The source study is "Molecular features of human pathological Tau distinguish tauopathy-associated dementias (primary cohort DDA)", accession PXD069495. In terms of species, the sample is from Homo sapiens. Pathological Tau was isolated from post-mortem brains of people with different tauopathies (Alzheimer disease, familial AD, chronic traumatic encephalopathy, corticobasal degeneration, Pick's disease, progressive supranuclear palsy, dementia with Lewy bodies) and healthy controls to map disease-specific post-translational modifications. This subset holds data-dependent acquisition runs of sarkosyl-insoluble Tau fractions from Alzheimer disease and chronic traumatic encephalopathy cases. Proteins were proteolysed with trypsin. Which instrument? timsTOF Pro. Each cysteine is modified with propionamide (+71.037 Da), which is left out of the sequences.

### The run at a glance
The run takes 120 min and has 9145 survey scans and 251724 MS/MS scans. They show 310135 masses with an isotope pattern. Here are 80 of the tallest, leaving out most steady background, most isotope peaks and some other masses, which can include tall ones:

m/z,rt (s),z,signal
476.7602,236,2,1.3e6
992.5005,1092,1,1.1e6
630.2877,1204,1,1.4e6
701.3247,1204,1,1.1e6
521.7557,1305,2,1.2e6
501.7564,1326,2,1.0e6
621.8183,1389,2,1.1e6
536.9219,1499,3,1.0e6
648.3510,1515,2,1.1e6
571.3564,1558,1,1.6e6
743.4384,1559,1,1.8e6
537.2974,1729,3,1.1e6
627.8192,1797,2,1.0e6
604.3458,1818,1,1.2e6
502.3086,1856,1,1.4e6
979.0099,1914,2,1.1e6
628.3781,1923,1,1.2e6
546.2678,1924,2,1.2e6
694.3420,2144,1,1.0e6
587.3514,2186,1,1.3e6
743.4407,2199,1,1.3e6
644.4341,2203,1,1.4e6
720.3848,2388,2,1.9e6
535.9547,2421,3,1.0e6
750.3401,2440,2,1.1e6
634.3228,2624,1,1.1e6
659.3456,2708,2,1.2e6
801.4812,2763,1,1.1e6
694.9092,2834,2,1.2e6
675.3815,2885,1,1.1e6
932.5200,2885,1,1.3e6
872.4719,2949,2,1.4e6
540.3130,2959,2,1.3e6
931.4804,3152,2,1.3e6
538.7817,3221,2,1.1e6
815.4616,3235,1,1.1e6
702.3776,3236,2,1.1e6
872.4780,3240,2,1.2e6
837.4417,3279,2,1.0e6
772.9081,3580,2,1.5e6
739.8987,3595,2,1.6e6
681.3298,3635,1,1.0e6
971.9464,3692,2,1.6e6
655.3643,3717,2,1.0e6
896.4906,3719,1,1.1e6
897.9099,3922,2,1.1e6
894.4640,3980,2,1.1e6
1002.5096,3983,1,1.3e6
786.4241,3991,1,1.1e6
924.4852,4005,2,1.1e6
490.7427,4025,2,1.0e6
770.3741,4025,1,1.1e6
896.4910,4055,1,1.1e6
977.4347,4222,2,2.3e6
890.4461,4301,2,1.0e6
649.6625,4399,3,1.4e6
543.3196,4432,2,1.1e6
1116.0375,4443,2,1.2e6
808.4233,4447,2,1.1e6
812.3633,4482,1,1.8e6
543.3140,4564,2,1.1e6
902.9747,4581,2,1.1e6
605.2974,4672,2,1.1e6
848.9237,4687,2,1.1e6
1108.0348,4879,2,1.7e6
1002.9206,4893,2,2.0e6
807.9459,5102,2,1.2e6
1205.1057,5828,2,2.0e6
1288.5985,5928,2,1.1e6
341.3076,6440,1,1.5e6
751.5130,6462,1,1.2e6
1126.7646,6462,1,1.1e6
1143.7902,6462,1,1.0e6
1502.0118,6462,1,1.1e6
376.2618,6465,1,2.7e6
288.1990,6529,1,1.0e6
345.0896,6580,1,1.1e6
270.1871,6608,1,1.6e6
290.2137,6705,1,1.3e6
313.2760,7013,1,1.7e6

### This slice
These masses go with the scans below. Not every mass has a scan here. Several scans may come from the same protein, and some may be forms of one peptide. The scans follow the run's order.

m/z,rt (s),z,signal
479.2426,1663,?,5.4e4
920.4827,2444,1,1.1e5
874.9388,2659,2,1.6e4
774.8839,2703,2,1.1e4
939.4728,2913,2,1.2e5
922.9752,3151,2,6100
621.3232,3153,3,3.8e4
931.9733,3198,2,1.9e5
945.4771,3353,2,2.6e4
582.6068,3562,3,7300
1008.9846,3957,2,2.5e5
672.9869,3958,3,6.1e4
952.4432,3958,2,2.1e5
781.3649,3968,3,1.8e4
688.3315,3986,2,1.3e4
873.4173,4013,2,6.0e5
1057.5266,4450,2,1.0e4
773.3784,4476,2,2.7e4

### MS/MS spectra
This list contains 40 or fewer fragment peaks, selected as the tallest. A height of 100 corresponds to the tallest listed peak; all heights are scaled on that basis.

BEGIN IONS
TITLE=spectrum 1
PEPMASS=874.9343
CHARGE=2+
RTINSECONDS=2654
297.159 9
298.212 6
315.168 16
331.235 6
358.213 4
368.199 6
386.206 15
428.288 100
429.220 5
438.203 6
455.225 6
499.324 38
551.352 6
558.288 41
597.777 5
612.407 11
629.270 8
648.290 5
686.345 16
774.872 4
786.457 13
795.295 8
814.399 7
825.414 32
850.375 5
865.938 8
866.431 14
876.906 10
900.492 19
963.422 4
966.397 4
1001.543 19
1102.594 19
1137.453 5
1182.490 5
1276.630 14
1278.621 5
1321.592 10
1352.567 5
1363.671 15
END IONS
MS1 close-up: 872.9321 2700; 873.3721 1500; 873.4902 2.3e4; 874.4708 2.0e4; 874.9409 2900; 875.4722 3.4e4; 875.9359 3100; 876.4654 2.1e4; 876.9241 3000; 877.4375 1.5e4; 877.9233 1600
Sequences that fit:
#1 ISNASCTTNCLAPLAK 99%
From: Glyceraldehyde-3-phosphate dehydrogenase (GAPDH, P04406)
Peak labels:
428.288,y4
499.324,y5
900.492,y8
1102.594,y10
1001.543,y9
315.168,b3
386.206,b4
1363.671,y12
1276.630,y11
866.431,prec-NH3++
786.457,y7
612.407,y6
1321.592,b12
297.159,b3-H2O
629.270,b6-H2O
865.938,prec-H2O++
455.225,b5-H2O
368.199,b4-H2O
331.235,y3
1137.453,b10
963.422,b9
774.872,y14++

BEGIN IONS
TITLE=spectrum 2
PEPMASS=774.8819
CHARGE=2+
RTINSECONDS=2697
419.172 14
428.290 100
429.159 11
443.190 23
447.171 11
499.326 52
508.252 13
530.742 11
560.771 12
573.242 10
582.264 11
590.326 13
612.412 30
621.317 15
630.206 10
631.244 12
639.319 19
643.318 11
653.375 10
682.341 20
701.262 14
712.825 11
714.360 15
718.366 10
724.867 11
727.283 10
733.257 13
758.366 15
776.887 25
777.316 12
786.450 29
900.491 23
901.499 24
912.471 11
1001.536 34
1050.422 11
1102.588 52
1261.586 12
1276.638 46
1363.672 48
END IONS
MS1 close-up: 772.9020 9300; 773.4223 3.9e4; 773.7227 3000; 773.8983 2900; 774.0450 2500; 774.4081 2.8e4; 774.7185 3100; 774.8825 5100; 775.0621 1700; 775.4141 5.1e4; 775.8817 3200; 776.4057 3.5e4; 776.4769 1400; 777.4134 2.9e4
Compared with scan 1, the neutral mass is about 200.10 Da lighter. The peaks in common include that scan's y5, y6, y7, y8, y9, y10, y11 and y12.
Sequences that fit:
#1 NASCTTNCLAPLAK 99%
From: Glyceraldehyde-3-phosphate dehydrogenase (GAPDH, P04406) (or a close relative)
Peak labels:
428.290,y4
499.326,y5
1102.588,y10
1363.672,y12
1276.638,y11
1001.536,y9
612.412,y6
786.450,y7
901.499,y8 M+1
900.491,y8
682.341,y12++
419.172,a4
631.244,b6-H2O
1050.422,b9
447.171,b4
429.159,b4-H2O

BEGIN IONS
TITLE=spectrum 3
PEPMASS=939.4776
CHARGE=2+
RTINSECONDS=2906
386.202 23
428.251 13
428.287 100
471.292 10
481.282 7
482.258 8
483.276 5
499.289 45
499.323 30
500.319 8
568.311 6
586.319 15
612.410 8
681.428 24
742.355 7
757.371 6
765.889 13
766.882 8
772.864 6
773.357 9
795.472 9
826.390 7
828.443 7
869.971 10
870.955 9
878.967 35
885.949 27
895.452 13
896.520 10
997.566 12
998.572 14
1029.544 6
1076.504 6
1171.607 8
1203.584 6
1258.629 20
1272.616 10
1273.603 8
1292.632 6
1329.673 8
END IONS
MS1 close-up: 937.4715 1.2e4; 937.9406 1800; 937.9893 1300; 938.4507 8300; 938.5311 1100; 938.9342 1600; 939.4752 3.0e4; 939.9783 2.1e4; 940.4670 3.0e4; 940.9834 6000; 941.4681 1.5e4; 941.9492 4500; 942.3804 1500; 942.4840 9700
Sequences that fit: unknown

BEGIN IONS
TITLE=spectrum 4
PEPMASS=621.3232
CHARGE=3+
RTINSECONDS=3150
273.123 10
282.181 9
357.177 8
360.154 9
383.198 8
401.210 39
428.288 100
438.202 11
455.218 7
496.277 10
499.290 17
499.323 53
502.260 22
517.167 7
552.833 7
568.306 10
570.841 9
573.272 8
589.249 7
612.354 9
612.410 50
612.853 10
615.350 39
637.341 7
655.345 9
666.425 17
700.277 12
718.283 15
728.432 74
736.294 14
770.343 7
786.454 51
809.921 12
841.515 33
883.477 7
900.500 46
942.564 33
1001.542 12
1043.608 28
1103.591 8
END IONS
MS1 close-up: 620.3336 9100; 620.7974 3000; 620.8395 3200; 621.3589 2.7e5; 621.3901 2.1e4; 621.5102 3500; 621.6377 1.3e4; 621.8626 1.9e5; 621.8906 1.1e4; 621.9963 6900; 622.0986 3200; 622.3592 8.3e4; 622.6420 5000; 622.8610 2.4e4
Relative to scan 1, this peptide measures about 113.09 Da heavier. Shared peaks include that scan's y4, y5, y6, y7, y8 and y9. Moved by the same mass: scan 1's b4 to 499.290 (b5 here).
Sequences that fit:
#1 IISNASCTTNCLAPLAK 90%
From: Glyceraldehyde-3-phosphate dehydrogenase (GAPDH, P04406)
Peak labels:
428.288,y4
499.323,y5
786.454,y7
612.410,y6
900.500,y8
499.290,b5
1001.542,y9
568.306,b6-H2O
282.181,internal LAP
360.154,internal SNAS
883.477,y8-NH3
Probable second peptide in the scan: TPTTILLTPER (2+), giving y4 502.260, y5 615.350, y6 728.432, y7 841.515, y8 942.564, y9 1043.608

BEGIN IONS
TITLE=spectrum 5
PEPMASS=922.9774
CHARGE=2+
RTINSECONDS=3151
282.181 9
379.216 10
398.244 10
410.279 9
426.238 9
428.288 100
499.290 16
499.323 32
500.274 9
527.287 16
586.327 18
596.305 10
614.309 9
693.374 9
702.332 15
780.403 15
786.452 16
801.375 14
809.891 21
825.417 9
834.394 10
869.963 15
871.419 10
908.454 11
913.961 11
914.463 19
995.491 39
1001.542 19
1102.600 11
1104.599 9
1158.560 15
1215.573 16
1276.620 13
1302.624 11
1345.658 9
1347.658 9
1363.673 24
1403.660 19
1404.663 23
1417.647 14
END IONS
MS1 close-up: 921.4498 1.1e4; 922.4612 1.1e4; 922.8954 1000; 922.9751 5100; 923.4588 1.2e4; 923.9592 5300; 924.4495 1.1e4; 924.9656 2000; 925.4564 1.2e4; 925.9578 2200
Relative to scan 4, this peptide measures about 17.01 Da lighter. The peaks in common include scan 4's y4, y5, y7 and y9.
Sequences that fit:
#1 IISN[-17.0265]ASCTTNCLAPLAK 70%
From: Glyceraldehyde-3-phosphate dehydrogenase (GAPDH, P04406), if the peptide is right
Peak labels:
428.288,y4
499.323,y5
1363.673,y12
809.891,y15++
1001.542,y9
914.463,prec-NH3++
786.452,y7
801.375,y15-NH3++
1417.647,b13
1276.620,y11
1102.600,y10
913.961,prec-H2O++
282.181,internal LAP
1345.658,y12-H2O
410.279,y4-H2O

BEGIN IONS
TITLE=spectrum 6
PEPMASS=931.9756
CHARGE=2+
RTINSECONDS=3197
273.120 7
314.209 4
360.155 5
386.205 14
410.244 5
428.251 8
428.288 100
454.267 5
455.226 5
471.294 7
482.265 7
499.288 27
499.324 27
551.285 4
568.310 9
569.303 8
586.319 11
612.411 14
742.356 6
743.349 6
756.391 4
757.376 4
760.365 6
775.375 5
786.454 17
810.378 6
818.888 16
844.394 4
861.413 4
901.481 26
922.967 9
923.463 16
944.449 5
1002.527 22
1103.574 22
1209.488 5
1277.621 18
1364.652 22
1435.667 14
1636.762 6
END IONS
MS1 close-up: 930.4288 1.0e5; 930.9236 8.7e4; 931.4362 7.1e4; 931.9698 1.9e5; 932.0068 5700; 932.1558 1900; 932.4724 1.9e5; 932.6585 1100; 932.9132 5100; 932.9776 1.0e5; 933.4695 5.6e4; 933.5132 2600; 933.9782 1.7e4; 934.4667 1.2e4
Compared with scan 4, the neutral mass is about 0.99 Da heavier. The peaks in common include that scan's b5, y4, y5, y6 and y7. Moved by the same mass: that scan's y8 to 901.481, y9 to 1002.527.
Sequences that fit:
#1 IISNASCTTN[+0.9840]CLAPLAK 99%
From: Glyceraldehyde-3-phosphate dehydrogenase (GAPDH, P04406)
Peak labels:
428.288,y4
499.288,b5
499.324,y5
901.481,y8
1364.652,y12
1103.574,y10
1002.527,y9
1277.621,y11
786.454,y7
923.463,prec-NH3++
818.888,y15++
386.205,internal ISNA
612.411,y6
1435.667,b13
586.319,b6
568.310,b6-H2O
922.967,prec-H2O++
428.251,b4
273.120,internal SNA
471.294,a5
482.265,b5-NH3
760.365,b7
1636.762,y15
810.378,y15-NH3++
743.349,b7-NH3
742.356,b7-H2O
775.375,y14++
410.244,b4-H2O
944.449,b9-H2O
861.413,b8
844.394,b8-NH3
314.209,b3

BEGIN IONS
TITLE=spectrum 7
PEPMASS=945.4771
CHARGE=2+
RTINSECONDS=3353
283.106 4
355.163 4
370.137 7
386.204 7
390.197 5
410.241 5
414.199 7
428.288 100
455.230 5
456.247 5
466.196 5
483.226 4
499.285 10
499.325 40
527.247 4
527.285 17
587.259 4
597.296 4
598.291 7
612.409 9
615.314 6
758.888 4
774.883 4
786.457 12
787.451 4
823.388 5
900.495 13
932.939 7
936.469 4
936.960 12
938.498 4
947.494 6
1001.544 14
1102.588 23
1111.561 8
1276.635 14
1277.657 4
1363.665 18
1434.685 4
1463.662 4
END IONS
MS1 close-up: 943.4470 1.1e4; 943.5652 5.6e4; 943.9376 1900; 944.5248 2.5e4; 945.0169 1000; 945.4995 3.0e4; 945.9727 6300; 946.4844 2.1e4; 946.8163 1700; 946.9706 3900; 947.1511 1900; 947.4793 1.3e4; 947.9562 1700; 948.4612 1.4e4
Against scan 4, this peptide measures about 27.99 Da heavier. The peaks in common include that scan's y4, y5, y6, y7, y8 and y9. Moved by the same mass: that scan's b5 to 527.285.
Sequences that fit:
#1 [+27.9949]-IISNASCTTNCLAPLAK 80%
#2 IIS[+27.9949]NASCTTNCLAPLAK 10%
From: Glyceraldehyde-3-phosphate dehydrogenase (GAPDH, P04406)
Peak labels for the first candidate:
428.288,y4
499.325,y5
1102.588,y10
1363.665,y12
527.285,b5
1001.544,y9
1276.635,y11
900.495,y8
786.457,y7
936.960,prec-NH3++
499.285,a5
612.409,y6
386.204,internal ISNA
456.247,b4
597.296,b6-NH3
936.469,prec-H2O++
774.883,y14++

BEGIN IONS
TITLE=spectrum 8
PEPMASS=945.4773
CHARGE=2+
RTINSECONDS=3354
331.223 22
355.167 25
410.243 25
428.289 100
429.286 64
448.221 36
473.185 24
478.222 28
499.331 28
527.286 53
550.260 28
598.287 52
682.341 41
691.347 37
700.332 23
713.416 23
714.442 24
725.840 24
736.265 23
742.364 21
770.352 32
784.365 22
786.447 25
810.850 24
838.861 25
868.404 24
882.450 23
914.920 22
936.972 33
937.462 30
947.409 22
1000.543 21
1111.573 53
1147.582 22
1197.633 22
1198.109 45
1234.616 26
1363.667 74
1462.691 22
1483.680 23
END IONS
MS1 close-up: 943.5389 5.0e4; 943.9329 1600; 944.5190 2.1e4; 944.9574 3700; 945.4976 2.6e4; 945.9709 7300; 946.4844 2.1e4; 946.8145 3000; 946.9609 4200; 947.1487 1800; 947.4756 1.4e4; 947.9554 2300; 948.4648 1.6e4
Sequences that fit:
#1 [+27.9949]-IISNASCTTNCLAPLAK 35%
From: Glyceraldehyde-3-phosphate dehydrogenase (GAPDH, P04406), if the peptide is right
Peak labels:
428.289,y4
1363.667,y12
527.286,b5
682.341,y12++
936.972,prec-NH3++
770.352,b7-H2O
499.331,y5
786.447,y7
1462.691,b13

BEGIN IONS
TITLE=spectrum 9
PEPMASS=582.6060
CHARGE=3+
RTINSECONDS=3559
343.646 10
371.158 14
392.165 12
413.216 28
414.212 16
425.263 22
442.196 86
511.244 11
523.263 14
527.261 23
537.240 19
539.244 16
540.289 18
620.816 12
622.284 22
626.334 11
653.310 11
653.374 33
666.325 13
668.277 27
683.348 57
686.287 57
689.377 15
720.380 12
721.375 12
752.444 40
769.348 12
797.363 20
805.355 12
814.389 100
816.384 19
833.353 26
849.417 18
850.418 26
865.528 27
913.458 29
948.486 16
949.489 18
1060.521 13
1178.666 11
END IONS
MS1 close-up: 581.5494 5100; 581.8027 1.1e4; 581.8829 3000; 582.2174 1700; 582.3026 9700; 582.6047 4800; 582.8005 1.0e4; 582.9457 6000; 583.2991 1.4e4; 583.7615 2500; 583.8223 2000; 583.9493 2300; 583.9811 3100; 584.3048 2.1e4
Sequences that fit:
#1 PSADAPM[+15.9949]FVMGVNHEK 75%
#2 PSADAP[+15.9949]MFVMGVNHEK 20%
From: Glyceraldehyde-3-phosphate dehydrogenase (GAPDH, P04406)
Peak labels for the first candidate:
814.389,y7
442.196,b5
686.287,b7
683.348,y6
913.458,y8
413.216,y3
668.277,b7-H2O
833.353,b8
527.261,y4
622.284,b7-CH4SO
797.363,y7-NH3
539.244,b6
371.158,b4
1060.521,y9
666.325,y6-NH3
392.165,internal PM[+15.9949]F
805.355,a8
626.334,y5

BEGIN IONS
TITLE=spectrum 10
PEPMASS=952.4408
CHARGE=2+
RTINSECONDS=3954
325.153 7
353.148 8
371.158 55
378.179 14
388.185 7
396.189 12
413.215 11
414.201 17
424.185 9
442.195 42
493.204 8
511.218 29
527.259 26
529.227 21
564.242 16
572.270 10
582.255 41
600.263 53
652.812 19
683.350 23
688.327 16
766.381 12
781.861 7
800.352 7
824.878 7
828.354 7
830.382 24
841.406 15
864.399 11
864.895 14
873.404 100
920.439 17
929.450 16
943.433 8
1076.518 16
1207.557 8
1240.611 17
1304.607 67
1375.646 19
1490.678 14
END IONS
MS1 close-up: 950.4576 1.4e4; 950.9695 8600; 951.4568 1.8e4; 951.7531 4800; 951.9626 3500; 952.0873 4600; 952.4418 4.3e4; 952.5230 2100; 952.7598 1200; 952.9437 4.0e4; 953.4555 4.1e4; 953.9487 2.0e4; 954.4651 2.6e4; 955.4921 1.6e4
Sequences that fit:
#1 SAPSADAPMFVM[+15.9949]GVNHEK 99%
From: Glyceraldehyde-3-phosphate dehydrogenase (GAPDH, P04406)
Peak labels:
873.404,y16++
1304.607,y11
371.158,internal PSAD
600.263,b7
442.195,internal PSADA
582.255,b7-H2O
511.218,b6-H2O
527.259,y4
830.382,y7
683.350,y6
529.227,b6
652.812,y11++
1375.646,y12
1240.611,y11-CH4SO
920.439,prec-CH4SO++
414.201,b5
929.450,y8
1076.518,y9
688.327,y12++
841.406,y16-CH4SO++
864.895,y16-NH3++
1490.678,y13
396.189,b5-H2O
766.381,y7-CH4SO
864.399,y16-H2O++
413.215,y3
572.270,a7
943.433,prec-H2O++
1207.557,y10
828.354,b9
824.878,y15++
325.153,b4-H2O

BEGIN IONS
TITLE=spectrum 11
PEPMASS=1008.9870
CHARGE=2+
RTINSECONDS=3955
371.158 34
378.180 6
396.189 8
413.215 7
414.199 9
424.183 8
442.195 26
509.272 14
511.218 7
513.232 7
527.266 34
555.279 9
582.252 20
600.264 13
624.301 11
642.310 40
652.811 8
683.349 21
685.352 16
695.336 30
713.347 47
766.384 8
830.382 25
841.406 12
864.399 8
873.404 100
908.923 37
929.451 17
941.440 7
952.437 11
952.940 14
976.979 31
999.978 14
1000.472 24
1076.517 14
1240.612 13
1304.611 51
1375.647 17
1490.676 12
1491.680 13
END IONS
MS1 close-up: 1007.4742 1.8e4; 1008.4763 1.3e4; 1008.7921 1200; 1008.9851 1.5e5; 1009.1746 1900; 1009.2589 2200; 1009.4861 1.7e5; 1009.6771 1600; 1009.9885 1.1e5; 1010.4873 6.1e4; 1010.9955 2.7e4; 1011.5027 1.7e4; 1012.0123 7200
Compared with scan 10, this peptide measures about 113.09 Da heavier. The two peak together, so the shorter may have broken off the longer in the ion source. Recurring here: that scan's y6, y7, y8, y9, y11, y11++, y12 and y16++. Moved by the same mass: scan 10's b6 to 642.310 (b7 here), b7 to 713.347 (b8 here), b9 to 941.440 (b10 here).
Sequences that fit:
#1 ISAPSADAPMFVM[+15.9949]GVNHEK 99%
From: Glyceraldehyde-3-phosphate dehydrogenase (GAPDH, P04406)
Peak labels:
873.404,y16++
1304.611,y11
713.347,b8
642.310,b7
908.923,y17++
371.158,internal PSAD
976.979,prec-CH4SO++
695.336,b8-H2O
442.195,internal PSADA
830.382,y7
1000.472,prec-NH3++
683.349,y6
1375.647,y12
929.451,y8
685.352,a8
952.940,y18++ M+1
999.978,prec-H2O++
1076.517,y9
509.272,b6-H2O
1240.612,y11-CH4SO
841.406,y16-CH4SO++
952.437,y18++
624.301,b7-H2O
766.384,y7-CH4SO
396.189,y3-NH3
652.811,y11++
864.399,y16-H2O++
413.215,y3
941.440,b10

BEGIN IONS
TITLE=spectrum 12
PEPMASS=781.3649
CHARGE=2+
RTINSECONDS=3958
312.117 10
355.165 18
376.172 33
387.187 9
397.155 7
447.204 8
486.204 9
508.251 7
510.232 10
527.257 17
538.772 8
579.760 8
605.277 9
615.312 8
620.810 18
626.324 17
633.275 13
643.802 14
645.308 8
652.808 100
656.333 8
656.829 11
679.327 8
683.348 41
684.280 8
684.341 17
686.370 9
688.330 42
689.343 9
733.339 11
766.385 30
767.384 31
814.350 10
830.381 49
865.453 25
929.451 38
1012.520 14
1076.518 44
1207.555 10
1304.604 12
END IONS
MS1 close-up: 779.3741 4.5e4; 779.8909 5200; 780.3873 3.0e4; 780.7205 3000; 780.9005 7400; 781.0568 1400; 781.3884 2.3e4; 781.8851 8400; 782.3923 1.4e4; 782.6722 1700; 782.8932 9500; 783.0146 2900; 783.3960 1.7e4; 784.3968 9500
Against scan 10, this peptide measures about 342.15 Da lighter. Shared peaks include scan 10's y6, y7, y8, y9, y10, y11, y11++ and y12++. Moved by the same mass: scan 10's b9 to 486.204 (b5 here).
Sequences that fit:
#1 ADAPMFVM[+15.9949]GVNHEK 99%
From: Glyceraldehyde-3-phosphate dehydrogenase (GAPDH, P04406)
Peak labels:
652.808,y11++
830.381,y7
1076.518,y9
688.330,y12++
683.348,y6
929.451,y8
766.385,y7-CH4SO
865.453,y8-CH4SO
355.165,b4
620.810,y11-CH4SO++
527.257,y4
626.324,y5
643.802,y11-H2O++
1012.520,y9-CH4SO
633.275,b6
1304.604,y11
656.829,y12-CH4SO++ M+1
1207.555,y10
510.232,y4-NH3
605.277,a6
486.204,b5
447.204,internal APMF
656.333,y12-CH4SO++
679.327,y12-H2O++
538.772,y9++

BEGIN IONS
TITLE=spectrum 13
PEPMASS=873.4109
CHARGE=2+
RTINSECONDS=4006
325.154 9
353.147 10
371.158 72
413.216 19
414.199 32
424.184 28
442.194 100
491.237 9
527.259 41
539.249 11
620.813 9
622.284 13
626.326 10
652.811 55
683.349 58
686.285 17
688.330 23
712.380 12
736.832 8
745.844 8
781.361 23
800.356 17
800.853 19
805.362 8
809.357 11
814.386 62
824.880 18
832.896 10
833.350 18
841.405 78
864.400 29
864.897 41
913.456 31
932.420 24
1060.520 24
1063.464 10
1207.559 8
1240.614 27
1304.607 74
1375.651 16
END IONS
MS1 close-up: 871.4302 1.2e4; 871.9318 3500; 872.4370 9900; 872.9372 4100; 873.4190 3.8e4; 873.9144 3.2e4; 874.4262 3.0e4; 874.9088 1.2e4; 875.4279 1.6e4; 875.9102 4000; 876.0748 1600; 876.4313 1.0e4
Compared with scan 10, this peptide measures about 158.06 Da lighter. Recurring here: that scan's y4, y6, y10, y11, y11++, y12, y12++ and y15++. Shifted by that mass: scan 10's b6 to 371.158 (b4 here), b7 to 442.194 (b5 here).
Sequences that fit:
#1 PSADAPM[+15.9949]FVMGVNHEK 95%
From: Glyceraldehyde-3-phosphate dehydrogenase (GAPDH, P04406)
Peak labels:
442.194,b5
841.405,prec-CH4SO++
1304.607,y11
371.158,b4
814.386,y7
683.349,y6
652.811,y11++
864.897,prec-NH3++
527.259,y4
414.199,a5
913.456,y8
864.400,prec-H2O++
424.184,b5-H2O
1240.614,y11-CH4SO
932.420,b9
1060.520,y9
688.330,y12++
781.361,y14++
413.216,y3
800.853,b15++ M+1
824.880,y15++
833.350,b8
686.285,b7
800.356,b15++
1375.651,y12
622.284,b7-CH4SO
539.249,b6
1063.464,b10
626.326,y5
353.147,b4-H2O
620.813,y11-CH4SO++
491.237,internal PM[+15.9949]FV
745.844,y13++
736.832,y13-H2O++
1207.559,y10
805.362,a8

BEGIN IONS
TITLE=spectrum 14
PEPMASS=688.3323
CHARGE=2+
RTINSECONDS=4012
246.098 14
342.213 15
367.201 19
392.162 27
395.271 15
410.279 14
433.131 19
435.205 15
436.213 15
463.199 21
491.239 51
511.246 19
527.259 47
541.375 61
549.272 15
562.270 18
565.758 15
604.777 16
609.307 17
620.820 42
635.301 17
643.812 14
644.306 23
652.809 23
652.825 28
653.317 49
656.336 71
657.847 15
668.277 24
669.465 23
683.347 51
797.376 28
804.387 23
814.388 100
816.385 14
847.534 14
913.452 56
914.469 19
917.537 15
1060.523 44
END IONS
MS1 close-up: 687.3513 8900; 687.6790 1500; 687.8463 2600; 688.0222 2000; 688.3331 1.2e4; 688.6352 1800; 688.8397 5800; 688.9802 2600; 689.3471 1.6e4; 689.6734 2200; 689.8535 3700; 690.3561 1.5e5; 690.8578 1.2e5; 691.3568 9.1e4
Against scan 12, the neutral mass is about 186.07 Da lighter. Shared peaks include that scan's y4, y6 and y11++.
Sequences that fit:
#1 APM[+15.9949]FVMGVNHEK 85%
#2 AP[+15.9949]MFVMGVNHEK 15%
From: Glyceraldehyde-3-phosphate dehydrogenase (GAPDH, P04406)
Peak labels for the first candidate:
814.388,y7
913.452,y8
683.347,y6
527.259,y4
1060.523,y9
392.162,internal PM[+15.9949]F
652.809,y11++
463.199,b4
562.270,b5
435.205,a4

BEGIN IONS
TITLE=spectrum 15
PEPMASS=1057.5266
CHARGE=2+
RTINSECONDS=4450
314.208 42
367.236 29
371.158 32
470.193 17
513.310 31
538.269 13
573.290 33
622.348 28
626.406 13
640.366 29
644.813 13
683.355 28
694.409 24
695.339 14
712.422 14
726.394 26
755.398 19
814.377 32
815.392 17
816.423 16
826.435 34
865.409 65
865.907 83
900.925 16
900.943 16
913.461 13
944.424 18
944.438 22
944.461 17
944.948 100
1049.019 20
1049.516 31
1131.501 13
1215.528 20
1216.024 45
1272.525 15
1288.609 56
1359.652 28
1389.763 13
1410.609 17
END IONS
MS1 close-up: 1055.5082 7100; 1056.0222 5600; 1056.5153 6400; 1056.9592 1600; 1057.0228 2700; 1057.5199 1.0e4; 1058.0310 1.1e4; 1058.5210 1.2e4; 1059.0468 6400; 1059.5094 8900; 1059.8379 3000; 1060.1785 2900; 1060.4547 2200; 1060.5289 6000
Against scan 13, the neutral mass is about 368.23 Da heavier. The peaks in common include that scan's y6, y7 and y8.
Sequences that fit:
#1 IISAPSADAPMFVMGVNHEK 90%
From: Glyceraldehyde-3-phosphate dehydrogenase (GAPDH, P04406)
Peak labels:
865.907,y16++ M+1
865.409,y16++
1288.609,y11
314.208,b3
826.435,b9
371.158,internal PSAD
814.377,y7
1049.516,prec-NH3++ M+1
640.366,b7
367.236,b4-H2O
622.348,b7-H2O
683.355,y6
1359.652,y12
944.438,y18++
1049.019,prec-NH3++
755.398,b8
900.925,y17++
644.813,y11++
913.461,y8

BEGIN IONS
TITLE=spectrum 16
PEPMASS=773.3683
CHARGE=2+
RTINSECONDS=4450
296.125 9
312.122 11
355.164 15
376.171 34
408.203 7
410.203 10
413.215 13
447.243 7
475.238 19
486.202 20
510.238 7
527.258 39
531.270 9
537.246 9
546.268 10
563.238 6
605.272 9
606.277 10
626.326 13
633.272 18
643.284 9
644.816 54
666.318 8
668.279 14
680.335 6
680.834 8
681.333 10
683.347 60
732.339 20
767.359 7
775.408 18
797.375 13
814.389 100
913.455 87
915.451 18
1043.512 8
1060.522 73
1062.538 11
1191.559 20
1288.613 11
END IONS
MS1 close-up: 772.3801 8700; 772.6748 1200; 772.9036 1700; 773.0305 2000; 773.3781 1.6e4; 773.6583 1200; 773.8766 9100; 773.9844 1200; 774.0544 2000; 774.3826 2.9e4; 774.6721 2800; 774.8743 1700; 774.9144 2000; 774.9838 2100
Relative to scan 12, this peptide measures about 15.99 Da lighter. Shared peaks include that scan's b4, b5, b6, y4, y5 and y6. Moved by the same mass: that scan's y7 to 814.389, y8 to 913.455, y9 to 1060.522, y10 to 1191.559, y11 to 1288.613.
Sequences that fit:
#1 ADAPMFVMGVNHEK 99%
From: Glyceraldehyde-3-phosphate dehydrogenase (GAPDH, P04406)
Peak labels:
814.389,y7
913.455,y8
1060.522,y9
683.347,y6
644.816,y11++
527.258,y4
376.171,internal PMF
486.202,b5
732.339,b7
1191.559,y10
475.238,internal PMFV
633.272,b6
355.164,b4
413.215,y3
626.326,y5
1288.613,y11
606.277,internal PMFVM
681.333,y12++ M+2
605.272,a6
666.318,y6-NH3
1043.512,y9-NH3
680.834,y12++ M+1
510.238,y4-NH3
680.335,y12++

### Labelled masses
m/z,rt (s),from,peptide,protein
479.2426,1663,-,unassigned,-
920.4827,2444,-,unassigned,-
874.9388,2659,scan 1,ISNASCTTNCLAPLAK,GAPDH
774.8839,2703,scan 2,NASCTTNCLAPLAK,GAPDH (or a close relative)
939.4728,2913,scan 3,unassigned,-
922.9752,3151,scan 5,IISN[-17.0265]ASCTTNCLAPLAK (uncertain),"GAPDH, if the peptide is right"
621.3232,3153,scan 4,IISNASCTTNCLAPLAK,GAPDH
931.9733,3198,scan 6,IISNASCTTN[+0.9840]CLAPLAK,GAPDH
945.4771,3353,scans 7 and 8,[+27.9949]-IISNASCTTNCLAPLAK (site uncertain),GAPDH
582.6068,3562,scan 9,PSADAPM[+15.9949]FVMGVNHEK (site uncertain),GAPDH
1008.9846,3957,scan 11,ISAPSADAPMFVM[+15.9949]GVNHEK,GAPDH
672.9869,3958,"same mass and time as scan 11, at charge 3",ISAPSADAPMFVM[+15.9949]GVNHEK,GAPDH
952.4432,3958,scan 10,SAPSADAPMFVM[+15.9949]GVNHEK,GAPDH
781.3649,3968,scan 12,ADAPMFVM[+15.9949]GVNHEK,GAPDH
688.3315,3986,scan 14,APM[+15.9949]FVMGVNHEK (site uncertain),GAPDH
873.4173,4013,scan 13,PSADAPM[+15.9949]FVMGVNHEK,GAPDH
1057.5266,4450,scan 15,IISAPSADAPMFVMGVNHEK,GAPDH
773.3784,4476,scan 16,ADAPMFVMGVNHEK,GAPDH

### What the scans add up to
- Scans 1, 2, 4, 6, 7, 9, 10, 11, 12, 13, 14, 15 and 16: 9 peptides of Glyceraldehyde-3-phosphate dehydrogenase (GAPDH, P04406). These scans cover residues 120-139 and 146-162 of its 335 residues. 1 of the peptides could also come from a close relative. Scans 5 and 8 may belong here too.